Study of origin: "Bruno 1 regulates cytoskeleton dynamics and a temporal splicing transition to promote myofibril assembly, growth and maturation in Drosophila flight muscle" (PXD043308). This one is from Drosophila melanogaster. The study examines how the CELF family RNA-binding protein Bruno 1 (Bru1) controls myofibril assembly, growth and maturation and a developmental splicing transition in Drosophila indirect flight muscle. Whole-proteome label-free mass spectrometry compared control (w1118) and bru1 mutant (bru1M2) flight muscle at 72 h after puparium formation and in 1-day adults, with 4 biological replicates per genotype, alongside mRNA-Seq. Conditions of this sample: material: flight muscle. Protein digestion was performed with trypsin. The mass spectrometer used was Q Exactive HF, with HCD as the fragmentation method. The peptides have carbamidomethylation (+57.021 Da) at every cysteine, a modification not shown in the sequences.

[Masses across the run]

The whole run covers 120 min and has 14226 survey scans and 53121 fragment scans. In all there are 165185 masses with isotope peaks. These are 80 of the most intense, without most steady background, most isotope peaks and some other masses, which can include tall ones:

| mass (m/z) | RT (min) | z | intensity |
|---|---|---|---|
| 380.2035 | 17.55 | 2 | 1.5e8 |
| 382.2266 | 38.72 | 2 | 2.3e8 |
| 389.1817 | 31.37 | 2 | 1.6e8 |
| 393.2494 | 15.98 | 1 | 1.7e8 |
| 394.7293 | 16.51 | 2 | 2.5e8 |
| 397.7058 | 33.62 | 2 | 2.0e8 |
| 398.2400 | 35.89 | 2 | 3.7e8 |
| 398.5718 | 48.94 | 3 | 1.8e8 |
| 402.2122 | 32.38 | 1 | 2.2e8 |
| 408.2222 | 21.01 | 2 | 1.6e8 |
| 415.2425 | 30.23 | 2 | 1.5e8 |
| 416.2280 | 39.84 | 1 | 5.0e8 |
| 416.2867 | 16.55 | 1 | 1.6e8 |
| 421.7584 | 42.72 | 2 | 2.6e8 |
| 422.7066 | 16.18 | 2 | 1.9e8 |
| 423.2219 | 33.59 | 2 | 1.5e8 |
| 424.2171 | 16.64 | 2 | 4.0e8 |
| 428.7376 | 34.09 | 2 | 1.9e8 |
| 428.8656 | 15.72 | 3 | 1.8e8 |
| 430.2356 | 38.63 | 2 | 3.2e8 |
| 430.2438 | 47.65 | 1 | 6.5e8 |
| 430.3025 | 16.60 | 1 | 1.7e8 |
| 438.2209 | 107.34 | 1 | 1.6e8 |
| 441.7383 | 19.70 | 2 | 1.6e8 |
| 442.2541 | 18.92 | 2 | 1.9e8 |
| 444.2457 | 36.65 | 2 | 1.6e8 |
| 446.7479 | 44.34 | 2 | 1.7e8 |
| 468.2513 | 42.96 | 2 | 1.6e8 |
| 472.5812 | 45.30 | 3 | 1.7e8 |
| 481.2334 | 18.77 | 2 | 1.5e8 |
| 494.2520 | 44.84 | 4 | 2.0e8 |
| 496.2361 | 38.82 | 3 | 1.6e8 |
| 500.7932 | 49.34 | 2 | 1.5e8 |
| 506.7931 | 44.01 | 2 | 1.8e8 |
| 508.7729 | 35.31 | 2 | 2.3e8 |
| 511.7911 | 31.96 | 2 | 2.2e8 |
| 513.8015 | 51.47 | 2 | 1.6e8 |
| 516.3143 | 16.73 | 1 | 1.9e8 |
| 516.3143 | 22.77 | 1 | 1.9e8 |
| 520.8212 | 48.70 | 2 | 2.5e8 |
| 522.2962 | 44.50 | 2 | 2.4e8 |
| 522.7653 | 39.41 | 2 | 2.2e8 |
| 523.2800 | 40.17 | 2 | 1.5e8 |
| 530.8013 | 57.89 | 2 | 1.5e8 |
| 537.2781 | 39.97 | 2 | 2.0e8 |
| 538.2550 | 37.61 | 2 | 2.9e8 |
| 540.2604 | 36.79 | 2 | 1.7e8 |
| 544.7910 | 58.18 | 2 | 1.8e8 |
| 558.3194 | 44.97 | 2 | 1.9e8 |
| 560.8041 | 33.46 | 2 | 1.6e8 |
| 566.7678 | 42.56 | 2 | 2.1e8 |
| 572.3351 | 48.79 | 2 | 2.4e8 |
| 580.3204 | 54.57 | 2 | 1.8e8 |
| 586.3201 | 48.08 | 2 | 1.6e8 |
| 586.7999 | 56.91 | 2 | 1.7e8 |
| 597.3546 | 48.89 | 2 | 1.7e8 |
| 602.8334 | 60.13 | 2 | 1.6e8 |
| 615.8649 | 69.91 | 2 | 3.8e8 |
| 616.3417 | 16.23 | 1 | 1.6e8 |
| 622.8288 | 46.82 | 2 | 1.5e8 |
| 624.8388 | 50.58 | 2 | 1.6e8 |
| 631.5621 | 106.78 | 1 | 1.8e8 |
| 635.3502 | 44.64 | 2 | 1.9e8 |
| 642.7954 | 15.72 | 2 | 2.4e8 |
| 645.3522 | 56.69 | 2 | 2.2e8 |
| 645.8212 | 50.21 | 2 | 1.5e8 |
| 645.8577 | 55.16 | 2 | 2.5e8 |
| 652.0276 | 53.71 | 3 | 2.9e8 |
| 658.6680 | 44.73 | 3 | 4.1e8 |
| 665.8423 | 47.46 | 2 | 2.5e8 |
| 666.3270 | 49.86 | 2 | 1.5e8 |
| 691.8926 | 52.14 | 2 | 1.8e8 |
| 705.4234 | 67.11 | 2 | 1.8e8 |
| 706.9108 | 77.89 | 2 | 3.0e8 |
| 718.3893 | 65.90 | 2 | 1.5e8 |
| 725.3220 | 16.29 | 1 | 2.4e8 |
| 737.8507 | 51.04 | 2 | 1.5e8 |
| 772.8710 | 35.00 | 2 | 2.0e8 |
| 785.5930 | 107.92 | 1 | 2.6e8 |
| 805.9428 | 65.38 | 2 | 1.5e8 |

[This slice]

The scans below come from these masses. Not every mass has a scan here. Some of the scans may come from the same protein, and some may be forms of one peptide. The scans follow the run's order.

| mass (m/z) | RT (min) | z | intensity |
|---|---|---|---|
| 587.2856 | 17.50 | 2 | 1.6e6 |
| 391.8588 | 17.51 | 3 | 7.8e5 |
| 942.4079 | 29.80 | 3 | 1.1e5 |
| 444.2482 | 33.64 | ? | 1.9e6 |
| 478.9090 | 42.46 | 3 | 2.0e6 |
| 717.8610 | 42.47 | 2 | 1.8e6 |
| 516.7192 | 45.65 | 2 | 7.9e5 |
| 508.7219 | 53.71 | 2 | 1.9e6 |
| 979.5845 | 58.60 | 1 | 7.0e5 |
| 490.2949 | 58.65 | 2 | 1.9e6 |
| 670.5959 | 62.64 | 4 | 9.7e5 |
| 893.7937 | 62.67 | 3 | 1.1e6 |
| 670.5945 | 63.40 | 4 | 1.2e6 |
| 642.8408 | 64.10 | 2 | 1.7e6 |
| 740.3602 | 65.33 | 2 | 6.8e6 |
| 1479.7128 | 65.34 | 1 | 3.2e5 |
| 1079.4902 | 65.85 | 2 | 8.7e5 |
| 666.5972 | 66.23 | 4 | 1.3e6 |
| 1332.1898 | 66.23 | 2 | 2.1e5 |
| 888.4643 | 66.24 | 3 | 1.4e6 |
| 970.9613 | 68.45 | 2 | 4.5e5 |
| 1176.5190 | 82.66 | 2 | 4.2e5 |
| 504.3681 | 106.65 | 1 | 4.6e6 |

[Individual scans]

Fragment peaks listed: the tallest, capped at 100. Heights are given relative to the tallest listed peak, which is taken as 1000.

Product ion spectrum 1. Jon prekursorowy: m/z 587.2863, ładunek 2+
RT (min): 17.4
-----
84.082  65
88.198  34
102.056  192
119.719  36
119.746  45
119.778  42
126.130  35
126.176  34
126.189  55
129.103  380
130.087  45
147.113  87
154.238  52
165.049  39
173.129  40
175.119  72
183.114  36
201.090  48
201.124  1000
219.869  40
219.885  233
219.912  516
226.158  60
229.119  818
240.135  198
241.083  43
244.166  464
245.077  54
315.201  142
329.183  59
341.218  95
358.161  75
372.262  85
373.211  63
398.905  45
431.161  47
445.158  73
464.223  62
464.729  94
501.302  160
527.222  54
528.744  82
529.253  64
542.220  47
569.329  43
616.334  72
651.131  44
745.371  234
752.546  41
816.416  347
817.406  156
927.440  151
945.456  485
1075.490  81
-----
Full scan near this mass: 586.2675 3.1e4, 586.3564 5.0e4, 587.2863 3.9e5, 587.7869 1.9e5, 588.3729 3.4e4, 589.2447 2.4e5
Best match: VEEAEDEKPK - 99%
Marked peaks: 147.113 = y1; 244.166 = y2; 372.262 = y3; 501.302 = y4; 616.334 = y5; 745.371 = y6; 816.416 = y7; 945.456 = y8; 229.119 = b2; 358.161 = b3; 129.103 = y1-H2O; 130.087 = y1-NH3; 226.158 = y2-H2O; 927.440 = y8-H2O; 464.223 = y8-H2O++; 528.744 = y9-H2O++; 201.124 = a2; 245.077 = ED internal; 445.158 = EAED internal; 84.082 = imm K-NH3; 102.056 = imm E

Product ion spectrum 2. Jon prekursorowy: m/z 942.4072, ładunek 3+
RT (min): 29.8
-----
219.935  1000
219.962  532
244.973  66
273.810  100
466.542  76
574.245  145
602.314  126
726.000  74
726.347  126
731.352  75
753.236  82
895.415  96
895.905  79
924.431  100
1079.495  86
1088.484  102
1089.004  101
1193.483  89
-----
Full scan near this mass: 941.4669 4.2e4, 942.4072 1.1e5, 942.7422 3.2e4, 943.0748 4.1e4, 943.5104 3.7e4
Best match: none found

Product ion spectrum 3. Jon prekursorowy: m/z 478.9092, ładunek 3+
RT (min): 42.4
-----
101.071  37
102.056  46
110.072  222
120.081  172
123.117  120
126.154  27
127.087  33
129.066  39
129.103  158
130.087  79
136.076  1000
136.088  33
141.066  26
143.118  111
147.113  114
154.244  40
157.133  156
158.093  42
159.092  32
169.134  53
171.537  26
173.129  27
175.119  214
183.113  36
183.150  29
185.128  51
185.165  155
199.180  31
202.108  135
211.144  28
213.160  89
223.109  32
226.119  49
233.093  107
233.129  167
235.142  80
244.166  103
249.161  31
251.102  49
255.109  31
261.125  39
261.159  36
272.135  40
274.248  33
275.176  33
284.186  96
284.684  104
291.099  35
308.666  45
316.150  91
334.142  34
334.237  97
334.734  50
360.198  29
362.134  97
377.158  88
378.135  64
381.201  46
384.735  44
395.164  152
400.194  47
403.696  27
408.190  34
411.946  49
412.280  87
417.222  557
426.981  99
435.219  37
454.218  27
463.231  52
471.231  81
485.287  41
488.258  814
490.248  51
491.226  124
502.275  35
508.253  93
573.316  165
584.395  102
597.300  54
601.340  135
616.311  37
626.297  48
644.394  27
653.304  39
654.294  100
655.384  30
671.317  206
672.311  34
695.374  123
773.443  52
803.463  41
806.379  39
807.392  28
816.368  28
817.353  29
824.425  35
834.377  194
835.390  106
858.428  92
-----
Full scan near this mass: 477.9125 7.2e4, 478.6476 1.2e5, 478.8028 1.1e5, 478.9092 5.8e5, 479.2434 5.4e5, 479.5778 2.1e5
Best match: QEHIYYIAGANR - 99%
Marked peaks: 175.119 = y1; 360.198 = y3; 417.222 = y4; 488.258 = y5; 601.340 = y6; 395.164 = b3; 508.253 = b4; 671.317 = b5; 834.377 = b6; 158.093 = y1-NH3; 272.135 = y2-NH3; 400.194 = y4-NH3; 471.231 = y5-NH3; 377.158 = b3-H2O; 378.135 = b3-NH3; 490.248 = b4-H2O; 491.226 = b4-NH3; 653.304 = b5-H2O; 654.294 = b5-NH3; 816.368 = b6-H2O; 817.353 = b6-NH3; 101.071 = a1; 806.379 = a6; 129.066 = AG internal; 157.133 = IA-CO internal; 185.128 = IA internal; 102.056 = imm E; 110.072 = imm H; 136.076 = imm Y

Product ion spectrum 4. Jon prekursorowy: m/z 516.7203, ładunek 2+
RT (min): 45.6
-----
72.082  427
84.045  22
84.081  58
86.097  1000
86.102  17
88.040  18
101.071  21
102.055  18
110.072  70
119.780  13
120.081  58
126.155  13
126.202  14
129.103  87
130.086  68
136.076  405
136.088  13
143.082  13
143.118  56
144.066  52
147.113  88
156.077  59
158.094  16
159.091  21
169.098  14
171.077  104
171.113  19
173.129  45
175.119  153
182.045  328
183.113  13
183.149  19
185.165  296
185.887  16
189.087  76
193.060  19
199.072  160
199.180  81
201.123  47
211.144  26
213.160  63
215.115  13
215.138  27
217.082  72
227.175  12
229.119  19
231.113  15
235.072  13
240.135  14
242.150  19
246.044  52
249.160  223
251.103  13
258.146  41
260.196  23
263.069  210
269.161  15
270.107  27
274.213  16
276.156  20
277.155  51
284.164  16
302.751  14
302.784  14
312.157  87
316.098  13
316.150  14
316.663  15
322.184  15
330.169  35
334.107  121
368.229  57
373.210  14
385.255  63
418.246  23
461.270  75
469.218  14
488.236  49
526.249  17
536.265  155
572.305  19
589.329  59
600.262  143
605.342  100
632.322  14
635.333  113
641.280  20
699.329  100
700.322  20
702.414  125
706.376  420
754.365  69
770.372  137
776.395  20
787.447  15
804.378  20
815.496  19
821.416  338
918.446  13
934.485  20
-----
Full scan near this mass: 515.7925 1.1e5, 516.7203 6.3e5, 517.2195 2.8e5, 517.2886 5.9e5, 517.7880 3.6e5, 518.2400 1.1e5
Best match: DM[+15.9949]AVMM[+15.9949]FR - 80%; alternatively DM[+15.9949]AVM[+15.9949]MFR - 15%
The doubt is over which residue is modified.
Marked peaks for the first candidate: 175.119 = y1; 322.184 = y2; 469.218 = y3; 600.262 = y4; 699.329 = y5; 770.372 = y6; 263.069 = b2; 334.107 = b3; 158.094 = y1-NH3; 536.265 = y4-CH4SO; 635.333 = y5-CH4SO; 199.072 = b2-CH4SO; 270.107 = b3-CH4SO; 316.098 = b3-H2O; 88.040 = a1; 235.072 = a2; 72.082 = imm V; 120.081 = imm F

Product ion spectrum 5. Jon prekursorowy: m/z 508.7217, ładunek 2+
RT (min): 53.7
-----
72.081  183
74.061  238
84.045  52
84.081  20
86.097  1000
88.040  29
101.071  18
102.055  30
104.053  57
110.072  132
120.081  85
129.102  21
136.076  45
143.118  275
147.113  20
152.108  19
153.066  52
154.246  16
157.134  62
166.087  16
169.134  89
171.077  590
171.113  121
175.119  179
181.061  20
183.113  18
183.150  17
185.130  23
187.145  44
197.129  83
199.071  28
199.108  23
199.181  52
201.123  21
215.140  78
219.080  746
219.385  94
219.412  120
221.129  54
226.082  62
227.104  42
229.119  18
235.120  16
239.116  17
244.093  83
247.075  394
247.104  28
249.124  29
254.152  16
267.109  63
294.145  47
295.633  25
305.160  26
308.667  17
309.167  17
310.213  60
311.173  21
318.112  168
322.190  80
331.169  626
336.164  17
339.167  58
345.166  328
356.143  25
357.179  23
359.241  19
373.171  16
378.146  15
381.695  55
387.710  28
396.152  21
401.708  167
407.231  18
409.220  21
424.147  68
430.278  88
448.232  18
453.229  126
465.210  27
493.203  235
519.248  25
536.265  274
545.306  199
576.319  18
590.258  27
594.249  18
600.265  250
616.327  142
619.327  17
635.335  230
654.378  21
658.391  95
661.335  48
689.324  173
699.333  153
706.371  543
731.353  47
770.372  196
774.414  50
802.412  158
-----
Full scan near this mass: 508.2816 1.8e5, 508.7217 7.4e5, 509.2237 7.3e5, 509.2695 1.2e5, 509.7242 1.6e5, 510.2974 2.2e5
Best match: DMAVM[+15.9949]MFR - 98%
Marked peaks: 175.119 = y1; 322.190 = y2; 453.229 = y3; 600.265 = y4; 699.333 = y5; 770.372 = y6; 247.075 = b2; 318.112 = b3; 305.160 = y2-NH3; 536.265 = y4-CH4SO; 635.335 = y5-CH4SO; 706.371 = y6-CH4SO; 88.040 = a1; 219.080 = a2; 72.081 = imm V; 104.053 = imm M; 120.081 = imm F

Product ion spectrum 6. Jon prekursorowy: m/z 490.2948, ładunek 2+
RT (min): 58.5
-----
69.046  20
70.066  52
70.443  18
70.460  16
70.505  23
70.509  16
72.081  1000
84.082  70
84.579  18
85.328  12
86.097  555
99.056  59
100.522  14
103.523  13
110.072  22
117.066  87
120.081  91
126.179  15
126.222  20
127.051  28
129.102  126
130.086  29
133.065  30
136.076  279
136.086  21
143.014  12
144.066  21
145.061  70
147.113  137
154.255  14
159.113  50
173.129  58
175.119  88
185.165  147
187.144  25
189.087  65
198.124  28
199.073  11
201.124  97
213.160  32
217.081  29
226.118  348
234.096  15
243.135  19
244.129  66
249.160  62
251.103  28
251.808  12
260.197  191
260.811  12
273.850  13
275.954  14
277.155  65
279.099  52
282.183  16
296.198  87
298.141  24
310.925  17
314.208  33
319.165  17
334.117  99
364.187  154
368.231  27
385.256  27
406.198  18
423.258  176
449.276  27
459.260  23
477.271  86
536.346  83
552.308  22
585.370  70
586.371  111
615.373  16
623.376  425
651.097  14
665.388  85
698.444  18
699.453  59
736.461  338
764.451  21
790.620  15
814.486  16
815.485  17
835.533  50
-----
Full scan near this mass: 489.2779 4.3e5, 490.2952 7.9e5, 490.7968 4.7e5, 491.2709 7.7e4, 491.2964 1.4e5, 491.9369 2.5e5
Best match: GSVISLYLK - 99%
Marked peaks: 147.113 = y1; 260.197 = y2; 423.258 = y3; 536.346 = y4; 623.376 = y5; 736.461 = y6; 835.533 = y7; 145.061 = b2; 244.129 = b3; 129.102 = y1-H2O; 130.086 = y1-NH3; 127.051 = b2-H2O; 226.118 = b3-H2O; 117.066 = a2; 173.129 = IS-CO internal; 185.165 = VI-CO internal; 201.124 = IS internal; 213.160 = VI internal; 249.160 = LY-CO internal; 277.155 = LY internal; 296.198 = ISL-H2O internal; 314.208 = ISL internal; 364.187 = SLY internal; 477.271 = ISLY internal; 72.081 = imm V; 84.082 = imm K-NH3; 86.097 = imm L/I; 136.076 = imm Y

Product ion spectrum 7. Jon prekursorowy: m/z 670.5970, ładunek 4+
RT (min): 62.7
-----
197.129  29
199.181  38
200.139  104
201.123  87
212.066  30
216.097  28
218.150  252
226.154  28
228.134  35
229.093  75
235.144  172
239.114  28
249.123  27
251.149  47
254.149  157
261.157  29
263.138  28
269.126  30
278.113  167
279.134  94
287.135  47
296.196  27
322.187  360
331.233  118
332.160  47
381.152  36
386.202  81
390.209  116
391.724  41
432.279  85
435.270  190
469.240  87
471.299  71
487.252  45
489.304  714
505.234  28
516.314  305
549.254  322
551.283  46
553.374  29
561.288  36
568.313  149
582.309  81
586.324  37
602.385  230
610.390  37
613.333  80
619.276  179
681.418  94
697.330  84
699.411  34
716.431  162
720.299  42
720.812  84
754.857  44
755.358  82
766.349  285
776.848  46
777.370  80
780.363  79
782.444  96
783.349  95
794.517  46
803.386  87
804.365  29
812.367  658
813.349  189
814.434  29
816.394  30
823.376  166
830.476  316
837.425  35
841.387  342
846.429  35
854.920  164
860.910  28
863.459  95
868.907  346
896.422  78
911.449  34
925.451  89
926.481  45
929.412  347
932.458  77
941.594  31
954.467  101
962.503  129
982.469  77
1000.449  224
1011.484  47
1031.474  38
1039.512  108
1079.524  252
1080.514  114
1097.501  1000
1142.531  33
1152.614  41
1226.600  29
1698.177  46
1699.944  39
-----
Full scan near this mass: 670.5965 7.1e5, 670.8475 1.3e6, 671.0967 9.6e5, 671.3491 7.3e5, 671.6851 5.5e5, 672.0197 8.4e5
Best match: ALHIM[+15.9949]DSGIGMTHQDLINNLGTIAK - 99%
Marked peaks: 218.150 = y2; 331.233 = y3; 432.279 = y4; 489.304 = y5; 602.385 = y6; 716.431 = y7; 830.476 = y8; 863.459 = y16++; 322.187 = b3; 435.270 = b4; 582.309 = b5; 697.330 = b6; 841.387 = b8; 954.467 = b9; 1011.484 = b10; 1142.531 = b11; 754.857 = b14++; 812.367 = b15++; 868.907 = b16++; 925.451 = b17++; 982.469 = b18++; 1039.512 = b19++; 200.139 = y2-H2O; 201.123 = y2-NH3; 471.299 = y5-H2O; 699.411 = y7-NH3; 766.349 = b7-H2O; 823.376 = b8-H2O; 926.481 = a9; 228.134 = IN internal; 229.093 = NN internal; 239.114 = TH internal; 251.149 = LH internal; 381.152 = HQD internal; 386.202 = NLGT internal

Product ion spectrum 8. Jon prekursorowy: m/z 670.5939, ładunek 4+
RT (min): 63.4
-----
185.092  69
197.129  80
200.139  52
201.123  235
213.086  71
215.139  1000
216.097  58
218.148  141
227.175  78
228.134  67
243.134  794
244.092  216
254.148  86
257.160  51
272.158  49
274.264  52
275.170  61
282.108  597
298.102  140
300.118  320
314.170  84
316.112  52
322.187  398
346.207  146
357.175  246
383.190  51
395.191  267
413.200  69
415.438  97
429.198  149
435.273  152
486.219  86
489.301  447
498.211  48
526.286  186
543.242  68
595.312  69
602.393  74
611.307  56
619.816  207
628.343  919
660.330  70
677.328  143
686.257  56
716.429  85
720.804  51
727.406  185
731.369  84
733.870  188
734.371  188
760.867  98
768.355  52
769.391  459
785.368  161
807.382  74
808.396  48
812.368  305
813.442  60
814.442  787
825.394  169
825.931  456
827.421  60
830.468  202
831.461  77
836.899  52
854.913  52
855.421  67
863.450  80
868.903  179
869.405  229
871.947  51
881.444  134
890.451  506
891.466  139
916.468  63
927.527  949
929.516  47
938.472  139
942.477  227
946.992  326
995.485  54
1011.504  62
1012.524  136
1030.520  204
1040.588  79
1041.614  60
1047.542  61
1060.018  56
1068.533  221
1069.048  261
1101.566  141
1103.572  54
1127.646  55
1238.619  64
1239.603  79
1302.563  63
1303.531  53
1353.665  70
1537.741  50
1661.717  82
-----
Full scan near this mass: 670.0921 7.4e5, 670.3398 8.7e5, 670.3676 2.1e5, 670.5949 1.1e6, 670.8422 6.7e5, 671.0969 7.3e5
The same precursor as scan 7. A modification may sit on another residue here, which would move the fragments between the two sites. Shared peaks include that scan's b4, b15++, b16++, y2, y5, y6, y7 and y8.
Best match: ALHIMDSGIGM[+15.9949]THQDLINNLGTIAK - 99%
Marked peaks: 218.148 = y2; 489.301 = y5; 602.393 = y6; 716.429 = y7; 830.468 = y8; 322.187 = b3; 435.273 = b4; 825.394 = b8; 413.200 = b8++; 938.472 = b9; 995.485 = b10; 812.368 = b15++; 868.903 = b16++; 200.139 = y2-H2O; 201.123 = y2-NH3; 813.442 = y8-NH3; 1239.603 = y23-NH3++; 807.382 = b8-H2O; 869.405 = b16++ M+1

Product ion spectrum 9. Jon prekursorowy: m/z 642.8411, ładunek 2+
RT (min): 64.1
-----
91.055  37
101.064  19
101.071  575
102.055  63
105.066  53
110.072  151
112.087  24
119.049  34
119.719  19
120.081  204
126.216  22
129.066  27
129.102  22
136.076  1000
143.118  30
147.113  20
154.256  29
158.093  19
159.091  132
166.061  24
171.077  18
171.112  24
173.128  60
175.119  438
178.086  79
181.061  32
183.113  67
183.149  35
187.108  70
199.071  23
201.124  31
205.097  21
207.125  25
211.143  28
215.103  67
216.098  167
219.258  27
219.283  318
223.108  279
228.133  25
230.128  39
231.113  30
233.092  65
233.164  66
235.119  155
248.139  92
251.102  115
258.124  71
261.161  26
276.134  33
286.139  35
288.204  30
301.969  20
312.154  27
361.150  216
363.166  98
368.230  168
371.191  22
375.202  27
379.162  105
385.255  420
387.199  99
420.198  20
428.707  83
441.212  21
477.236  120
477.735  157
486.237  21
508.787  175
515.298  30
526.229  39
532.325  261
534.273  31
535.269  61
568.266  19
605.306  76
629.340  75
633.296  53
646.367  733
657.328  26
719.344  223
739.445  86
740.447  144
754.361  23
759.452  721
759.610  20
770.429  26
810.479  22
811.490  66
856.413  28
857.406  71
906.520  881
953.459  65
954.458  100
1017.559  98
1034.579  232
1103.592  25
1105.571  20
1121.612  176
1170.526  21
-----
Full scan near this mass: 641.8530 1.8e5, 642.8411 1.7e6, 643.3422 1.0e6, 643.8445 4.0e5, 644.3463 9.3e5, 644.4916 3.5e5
Best match: YSQFINFPIR - 99%
Marked peaks: 175.119 = y1; 288.204 = y2; 385.255 = y3; 532.325 = y4; 646.367 = y5; 759.452 = y6; 906.520 = y7; 1034.579 = y8; 1121.612 = y9; 251.102 = b2; 379.162 = b3; 526.229 = b4; 158.093 = y1-NH3; 368.230 = y3-NH3; 515.298 = y4-NH3; 629.340 = y5-NH3; 1017.559 = y8-NH3; 1103.592 = y9-H2O; 233.092 = b2-H2O; 361.150 = b3-H2O; 223.108 = a2; 183.149 = PI-CO internal; 211.143 = PI internal; 216.098 = SQ internal; 228.133 = IN internal; 233.164 = FI-CO internal; 248.139 = QF-CO internal; 261.161 = FI internal; 276.134 = QF internal; 363.166 = SQF internal; 375.202 = FIN internal; 101.071 = imm Q; 112.087 = imm R-NH3; 120.081 = imm F; 136.076 = imm Y

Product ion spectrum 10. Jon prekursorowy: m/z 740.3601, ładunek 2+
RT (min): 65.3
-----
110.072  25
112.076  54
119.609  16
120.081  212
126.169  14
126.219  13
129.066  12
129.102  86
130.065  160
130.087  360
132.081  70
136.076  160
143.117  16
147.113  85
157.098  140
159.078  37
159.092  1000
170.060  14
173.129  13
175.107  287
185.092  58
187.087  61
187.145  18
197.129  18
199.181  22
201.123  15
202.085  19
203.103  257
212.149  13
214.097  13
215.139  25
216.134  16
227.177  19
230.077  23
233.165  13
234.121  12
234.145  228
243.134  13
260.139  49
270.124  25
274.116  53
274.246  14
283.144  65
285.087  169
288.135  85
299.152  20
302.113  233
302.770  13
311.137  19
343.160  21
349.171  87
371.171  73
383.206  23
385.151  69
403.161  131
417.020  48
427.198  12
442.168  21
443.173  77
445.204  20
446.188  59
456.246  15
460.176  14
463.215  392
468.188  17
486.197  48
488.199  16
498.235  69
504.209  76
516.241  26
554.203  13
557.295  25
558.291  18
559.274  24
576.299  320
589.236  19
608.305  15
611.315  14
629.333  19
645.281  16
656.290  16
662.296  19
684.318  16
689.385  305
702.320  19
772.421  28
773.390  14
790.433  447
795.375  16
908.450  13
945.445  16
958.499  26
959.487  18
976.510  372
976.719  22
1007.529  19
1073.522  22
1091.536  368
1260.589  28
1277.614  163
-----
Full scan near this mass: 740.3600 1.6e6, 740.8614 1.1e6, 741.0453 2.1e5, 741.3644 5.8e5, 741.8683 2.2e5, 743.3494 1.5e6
Best match: TTWDWTLINDSK - 99%
Marked peaks: 147.113 = y1; 234.145 = y2; 349.171 = y3; 463.215 = y4; 576.299 = y5; 689.385 = y6; 790.433 = y7; 976.510 = y8; 1091.536 = y9; 1277.614 = y10; 203.103 = b2; 504.209 = b4; 129.102 = y1-H2O; 130.087 = y1-NH3; 216.134 = y2-H2O; 445.204 = y4-H2O; 446.188 = y4-NH3; 558.291 = y5-H2O; 559.274 = y5-NH3; 772.421 = y7-H2O; 958.499 = y8-H2O; 959.487 = y8-NH3; 1073.522 = y9-H2O; 1260.589 = y10-NH3; 185.092 = b2-H2O; 371.171 = b3-H2O; 486.197 = b4-H2O; 175.107 = a2; 187.145 = TL-CO internal; 197.129 = TL-H2O internal; 199.181 = LI-CO internal; 215.139 = TL internal; 227.177 = LI internal; 230.077 = ND internal; 260.139 = TW-CO internal; 270.124 = TW-H2O internal; 274.116 = WD-CO internal; 288.135 = TW internal; 302.113 = WD internal; 343.160 = IND internal; 385.151 = TWD-H2O internal; 403.161 = TWD internal; 456.246 = LIND internal; 159.092 = imm W

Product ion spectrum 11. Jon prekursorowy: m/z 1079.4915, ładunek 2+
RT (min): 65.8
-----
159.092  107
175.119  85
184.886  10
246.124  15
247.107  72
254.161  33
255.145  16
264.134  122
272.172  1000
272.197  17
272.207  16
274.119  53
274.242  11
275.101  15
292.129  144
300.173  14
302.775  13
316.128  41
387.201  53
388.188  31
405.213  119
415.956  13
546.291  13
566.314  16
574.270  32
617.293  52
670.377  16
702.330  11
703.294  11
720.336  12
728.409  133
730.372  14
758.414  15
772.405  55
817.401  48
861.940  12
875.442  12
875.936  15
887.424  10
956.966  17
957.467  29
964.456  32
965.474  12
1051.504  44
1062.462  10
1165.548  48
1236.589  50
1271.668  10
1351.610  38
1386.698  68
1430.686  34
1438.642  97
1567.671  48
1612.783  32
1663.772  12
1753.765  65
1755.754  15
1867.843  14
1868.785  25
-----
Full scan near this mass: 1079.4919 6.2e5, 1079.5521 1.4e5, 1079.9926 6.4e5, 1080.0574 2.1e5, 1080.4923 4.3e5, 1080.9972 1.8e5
Best match: QYIWESDANSFSITEDPR - 99%
Marked peaks: 175.119 = y1; 272.172 = y2; 387.201 = y3; 617.293 = y5; 730.372 = y6; 817.401 = y7; 1051.504 = y9; 1165.548 = y10; 1236.589 = y11; 1351.610 = y12; 1438.642 = y13; 1753.765 = y15; 292.129 = b2; 405.213 = b3; 720.336 = b5; 254.161 = y2-H2O; 255.145 = y2-NH3; 274.119 = b2-H2O; 275.101 = b2-NH3; 388.188 = b3-NH3; 574.270 = b4-NH3; 702.330 = b5-H2O; 1868.785 = b16-H2O; 264.134 = a2; 300.173 = IW internal; 316.128 = WE internal; 159.092 = imm W

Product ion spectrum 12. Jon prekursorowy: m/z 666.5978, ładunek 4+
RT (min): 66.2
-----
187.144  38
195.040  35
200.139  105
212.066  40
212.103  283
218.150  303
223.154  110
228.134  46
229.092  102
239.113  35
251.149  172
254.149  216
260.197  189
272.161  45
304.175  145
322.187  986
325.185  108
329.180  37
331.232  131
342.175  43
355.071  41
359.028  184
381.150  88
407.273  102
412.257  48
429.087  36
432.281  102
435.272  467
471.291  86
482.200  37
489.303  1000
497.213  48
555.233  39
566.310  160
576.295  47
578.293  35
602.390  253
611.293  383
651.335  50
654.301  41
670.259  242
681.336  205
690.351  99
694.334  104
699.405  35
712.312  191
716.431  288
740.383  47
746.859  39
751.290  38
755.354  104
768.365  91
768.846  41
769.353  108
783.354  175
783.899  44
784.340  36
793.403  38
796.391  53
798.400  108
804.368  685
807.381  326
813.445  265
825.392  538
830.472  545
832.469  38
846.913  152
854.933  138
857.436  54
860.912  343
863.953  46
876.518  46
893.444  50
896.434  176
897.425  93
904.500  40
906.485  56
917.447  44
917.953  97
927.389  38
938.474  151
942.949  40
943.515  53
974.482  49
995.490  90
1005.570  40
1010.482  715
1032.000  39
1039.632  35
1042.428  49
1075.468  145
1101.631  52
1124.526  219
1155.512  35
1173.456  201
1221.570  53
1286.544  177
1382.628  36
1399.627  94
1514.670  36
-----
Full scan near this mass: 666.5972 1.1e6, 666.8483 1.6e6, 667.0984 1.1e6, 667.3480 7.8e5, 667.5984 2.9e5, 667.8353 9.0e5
Against scan 8, the neutral mass is about 15.98 Da lighter. The peaks in common include scan 8's b8, b9, b10, y2, y5, y6, y7 and y8. Moved by the same mass, divided by the ion's charge: that scan's b15++ to 804.368, b16++ to 860.912.
Best match: ALHIMDSGIGMTHQDLINNLGTIAK - 99%
Marked peaks: 218.150 = y2; 331.232 = y3; 432.281 = y4; 489.303 = y5; 602.390 = y6; 716.431 = y7; 830.472 = y8; 322.187 = b3; 435.272 = b4; 566.310 = b5; 681.336 = b6; 768.365 = b7; 825.392 = b8; 938.474 = b9; 995.490 = b10; 746.859 = b14++; 804.368 = b15++; 860.912 = b16++; 917.447 = b17++; 974.482 = b18++; 200.139 = y2-H2O; 471.291 = y5-H2O; 699.405 = y7-NH3; 813.445 = y8-NH3; 854.933 = y16-NH3++; 304.175 = b3-H2O; 807.381 = b8-H2O; 407.273 = a4; 223.154 = LH-CO internal; 228.134 = IN internal; 229.092 = NN internal; 239.113 = TH internal; 251.149 = LH internal; 254.149 = LGT-H2O internal; 272.161 = LGT internal; 342.175 = INN internal; 381.150 = HQD internal; 482.200 = THQD internal

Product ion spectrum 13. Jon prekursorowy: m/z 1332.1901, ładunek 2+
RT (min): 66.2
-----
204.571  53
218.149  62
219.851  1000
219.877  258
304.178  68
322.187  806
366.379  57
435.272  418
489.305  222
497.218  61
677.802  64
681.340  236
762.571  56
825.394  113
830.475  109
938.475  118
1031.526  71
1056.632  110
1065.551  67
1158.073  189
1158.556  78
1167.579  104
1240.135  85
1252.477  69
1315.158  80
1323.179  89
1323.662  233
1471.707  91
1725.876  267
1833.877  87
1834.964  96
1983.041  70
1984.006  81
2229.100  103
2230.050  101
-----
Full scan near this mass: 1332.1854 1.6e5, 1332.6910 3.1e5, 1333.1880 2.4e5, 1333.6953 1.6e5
Same neutral mass as scan 12, in a different charge state and at about the same time. Shared peaks include scan 12's b3, b4, b6, b8, b9, y2, y5 and y8.
Best match: ALHIMDSGIGMTHQDLINNLGTIAK - 90%
Marked peaks: 218.149 = y2; 489.305 = y5; 830.475 = y8; 1056.632 = y10; 1725.876 = y16; 1983.041 = y19; 2229.100 = y21; 1240.135 = y23++; 322.187 = b3; 435.272 = b4; 681.340 = b6; 825.394 = b8; 938.475 = b9; 1833.877 = b17; 304.178 = b3-H2O; 1158.073 = b22-H2O++; 1158.556 = b22-NH3++; 1323.179 = p-H2O++; 1323.662 = p-NH3++; 497.218 = HIMD internal

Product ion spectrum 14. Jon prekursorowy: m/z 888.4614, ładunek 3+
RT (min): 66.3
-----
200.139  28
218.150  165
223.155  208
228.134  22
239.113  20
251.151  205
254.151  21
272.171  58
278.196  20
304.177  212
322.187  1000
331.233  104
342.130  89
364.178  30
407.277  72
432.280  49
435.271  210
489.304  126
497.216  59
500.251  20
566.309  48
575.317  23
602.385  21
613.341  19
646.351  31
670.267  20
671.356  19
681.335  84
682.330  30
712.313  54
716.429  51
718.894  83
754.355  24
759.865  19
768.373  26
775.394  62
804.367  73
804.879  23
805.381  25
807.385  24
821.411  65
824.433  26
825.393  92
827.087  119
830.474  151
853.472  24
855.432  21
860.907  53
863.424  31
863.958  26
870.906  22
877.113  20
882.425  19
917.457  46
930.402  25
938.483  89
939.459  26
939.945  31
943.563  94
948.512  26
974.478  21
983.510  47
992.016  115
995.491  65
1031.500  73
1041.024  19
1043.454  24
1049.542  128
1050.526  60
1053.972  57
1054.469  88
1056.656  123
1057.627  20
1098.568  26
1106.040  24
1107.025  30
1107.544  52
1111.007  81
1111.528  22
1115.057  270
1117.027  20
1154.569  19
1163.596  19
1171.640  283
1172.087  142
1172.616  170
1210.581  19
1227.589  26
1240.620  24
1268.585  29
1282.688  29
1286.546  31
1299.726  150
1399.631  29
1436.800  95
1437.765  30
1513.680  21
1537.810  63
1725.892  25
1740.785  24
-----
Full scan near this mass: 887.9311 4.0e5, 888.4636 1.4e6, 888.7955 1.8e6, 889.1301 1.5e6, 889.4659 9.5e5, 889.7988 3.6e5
Same neutral mass as scan 12, in a different charge state and at about the same time. The peaks in common include that scan's b18++, y2, y3, y4, y5, y6, y7 and y8.
Best match: ALHIMDSGIGMTHQDLINNLGTIAK - 99%
Marked peaks: 218.150 = y2; 331.233 = y3; 432.280 = y4; 489.304 = y5; 602.385 = y6; 716.429 = y7; 830.474 = y8; 943.563 = y9; 1056.656 = y10; 1299.726 = y12; 1436.800 = y13; 718.894 = y13++; 1537.810 = y14; 1725.892 = y16; 948.512 = y18++; 992.016 = y19++; 1049.542 = y20++; 1115.057 = y21++; 827.087 = y23+++; 322.187 = b3; 435.271 = b4; 566.309 = b5; 681.335 = b6; 768.373 = b7; 825.393 = b8; 938.483 = b9; 995.491 = b10; 1227.589 = b12; 804.367 = b15++; 860.907 = b16++; 917.457 = b17++; 974.478 = b18++; 1031.500 = b19++; 200.139 = y2-H2O; 1282.688 = y12-NH3; 983.510 = y19-NH3++; 1041.024 = y20-NH3++; 1106.040 = y21-H2O++; 304.177 = b3-H2O; 807.385 = b8-H2O; 1107.544 = b21-H2O++; 407.277 = a4; 223.155 = LH-CO internal; 228.134 = IN internal; 239.113 = TH internal; 251.151 = LH internal; 497.216 = HIMD internal

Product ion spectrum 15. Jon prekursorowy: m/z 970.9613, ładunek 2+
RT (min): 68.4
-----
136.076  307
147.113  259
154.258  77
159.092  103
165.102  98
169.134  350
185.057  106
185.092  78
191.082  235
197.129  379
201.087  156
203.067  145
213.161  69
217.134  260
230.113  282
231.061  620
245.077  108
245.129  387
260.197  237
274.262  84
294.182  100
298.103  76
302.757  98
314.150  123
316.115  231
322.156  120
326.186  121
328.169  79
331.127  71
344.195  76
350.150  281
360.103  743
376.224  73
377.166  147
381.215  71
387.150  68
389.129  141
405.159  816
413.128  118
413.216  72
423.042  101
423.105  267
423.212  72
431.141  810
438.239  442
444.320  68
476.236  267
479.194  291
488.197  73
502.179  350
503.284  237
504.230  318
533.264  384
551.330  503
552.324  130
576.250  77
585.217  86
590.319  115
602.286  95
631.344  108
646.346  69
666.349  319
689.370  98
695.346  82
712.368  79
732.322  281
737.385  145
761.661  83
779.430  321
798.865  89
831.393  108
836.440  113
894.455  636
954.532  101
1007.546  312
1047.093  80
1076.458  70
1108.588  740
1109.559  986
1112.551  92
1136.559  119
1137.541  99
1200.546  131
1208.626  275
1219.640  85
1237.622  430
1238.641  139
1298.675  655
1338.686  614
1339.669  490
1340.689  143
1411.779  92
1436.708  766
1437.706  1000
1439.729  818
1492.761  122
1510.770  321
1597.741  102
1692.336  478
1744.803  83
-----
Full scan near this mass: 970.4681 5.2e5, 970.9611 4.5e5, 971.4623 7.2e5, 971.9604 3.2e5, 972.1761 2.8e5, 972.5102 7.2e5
Best match: DDEAATTETIDLDLGSFK - 90%
Marked peaks: 147.113 = y1; 294.182 = y2; 381.215 = y3; 438.239 = y4; 666.349 = y6; 779.430 = y7; 894.455 = y8; 1007.546 = y9; 1108.588 = y10; 1237.622 = y11; 1338.686 = y12; 1439.729 = y13; 1510.770 = y14; 231.061 = b2; 360.103 = b3; 431.141 = b4; 502.179 = b5; 1219.640 = y11-H2O; 1492.761 = y14-H2O; 413.128 = b4-H2O; 585.217 = b6-H2O; 203.067 = a2; 298.103 = DEA-H2O internal; 316.115 = DEA internal; 387.150 = DEAA internal

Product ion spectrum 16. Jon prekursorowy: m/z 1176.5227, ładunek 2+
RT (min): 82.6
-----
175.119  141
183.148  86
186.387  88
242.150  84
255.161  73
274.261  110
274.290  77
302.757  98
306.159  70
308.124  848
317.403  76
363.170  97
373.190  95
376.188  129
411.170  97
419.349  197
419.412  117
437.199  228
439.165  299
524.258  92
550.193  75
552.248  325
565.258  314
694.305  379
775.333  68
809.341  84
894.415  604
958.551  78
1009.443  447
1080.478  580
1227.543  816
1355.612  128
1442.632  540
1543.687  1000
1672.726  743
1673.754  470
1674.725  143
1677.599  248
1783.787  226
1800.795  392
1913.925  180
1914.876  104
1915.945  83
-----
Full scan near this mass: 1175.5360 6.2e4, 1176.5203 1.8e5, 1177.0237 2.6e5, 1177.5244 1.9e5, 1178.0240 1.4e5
Best match: SGYMLQETSQFADSIEQMMR - 99%
Marked peaks: 175.119 = y1; 306.159 = y2; 437.199 = y3; 565.258 = y4; 694.305 = y5; 894.415 = y7; 1009.443 = y8; 1080.478 = y9; 1227.543 = y10; 1355.612 = y11; 1442.632 = y12; 1543.687 = y13; 1672.726 = y14; 1800.795 = y15; 308.124 = b3; 439.165 = b4; 552.248 = b5; 809.341 = b7; 411.170 = a4; 242.150 = LQ internal; 373.190 = MLQ internal

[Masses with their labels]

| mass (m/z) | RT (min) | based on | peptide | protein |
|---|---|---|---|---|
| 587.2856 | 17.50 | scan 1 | VEEAEDEKPK | Gp93 |
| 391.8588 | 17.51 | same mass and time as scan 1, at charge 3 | VEEAEDEKPK | Gp93 |
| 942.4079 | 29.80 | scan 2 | not assigned | - |
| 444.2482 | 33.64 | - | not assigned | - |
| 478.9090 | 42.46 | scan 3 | QEHIYYIAGANR | Gp93 |
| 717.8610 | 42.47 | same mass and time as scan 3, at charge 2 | QEHIYYIAGANR | Gp93 |
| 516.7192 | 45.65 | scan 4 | DM[+15.9949]AVMM[+15.9949]FR (site uncertain) | Gp93 |
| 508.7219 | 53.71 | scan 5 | DMAVM[+15.9949]MFR | Gp93 |
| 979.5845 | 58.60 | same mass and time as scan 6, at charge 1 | GSVISLYLK | Gp93 |
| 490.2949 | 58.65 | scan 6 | GSVISLYLK | Gp93 |
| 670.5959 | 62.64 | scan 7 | ALHIM[+15.9949]DSGIGMTHQDLINNLGTIAK | Gp93 |
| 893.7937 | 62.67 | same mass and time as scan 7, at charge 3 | ALHIM[+15.9949]DSGIGMTHQDLINNLGTIAK | Gp93 |
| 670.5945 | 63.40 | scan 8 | ALHIMDSGIGM[+15.9949]THQDLINNLGTIAK | Gp93 |
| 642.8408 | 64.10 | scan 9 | YSQFINFPIR | Gp93 |
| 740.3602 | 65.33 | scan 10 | TTWDWTLINDSK | Gp93 |
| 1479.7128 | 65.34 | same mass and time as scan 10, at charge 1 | TTWDWTLINDSK | Gp93 |
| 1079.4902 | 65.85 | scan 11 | QYIWESDANSFSITEDPR | Gp93 |
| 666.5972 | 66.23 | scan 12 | ALHIMDSGIGMTHQDLINNLGTIAK | Gp93 |
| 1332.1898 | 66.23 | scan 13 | ALHIMDSGIGMTHQDLINNLGTIAK | Gp93 |
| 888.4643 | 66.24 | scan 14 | ALHIMDSGIGMTHQDLINNLGTIAK | Gp93 |
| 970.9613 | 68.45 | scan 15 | DDEAATTETIDLDLGSFK | Gp93 |
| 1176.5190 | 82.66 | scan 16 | SGYMLQETSQFADSIEQMMR | Gp93 |
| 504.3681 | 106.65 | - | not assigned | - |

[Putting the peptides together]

- Scans 1, 3, 4, 5, 6, 7, 8, 9, 10, 11, 12, 13, 14, 15 and 16: 10 peptides of Heat shock protein 83 (Gp93, Q9VAY2). These scans cover residues 21-38, 143-167, 220-237, 244-252, 271-280, 313-322, 329-340, 532-543, 709-716 and 722-741 of its 787 residues.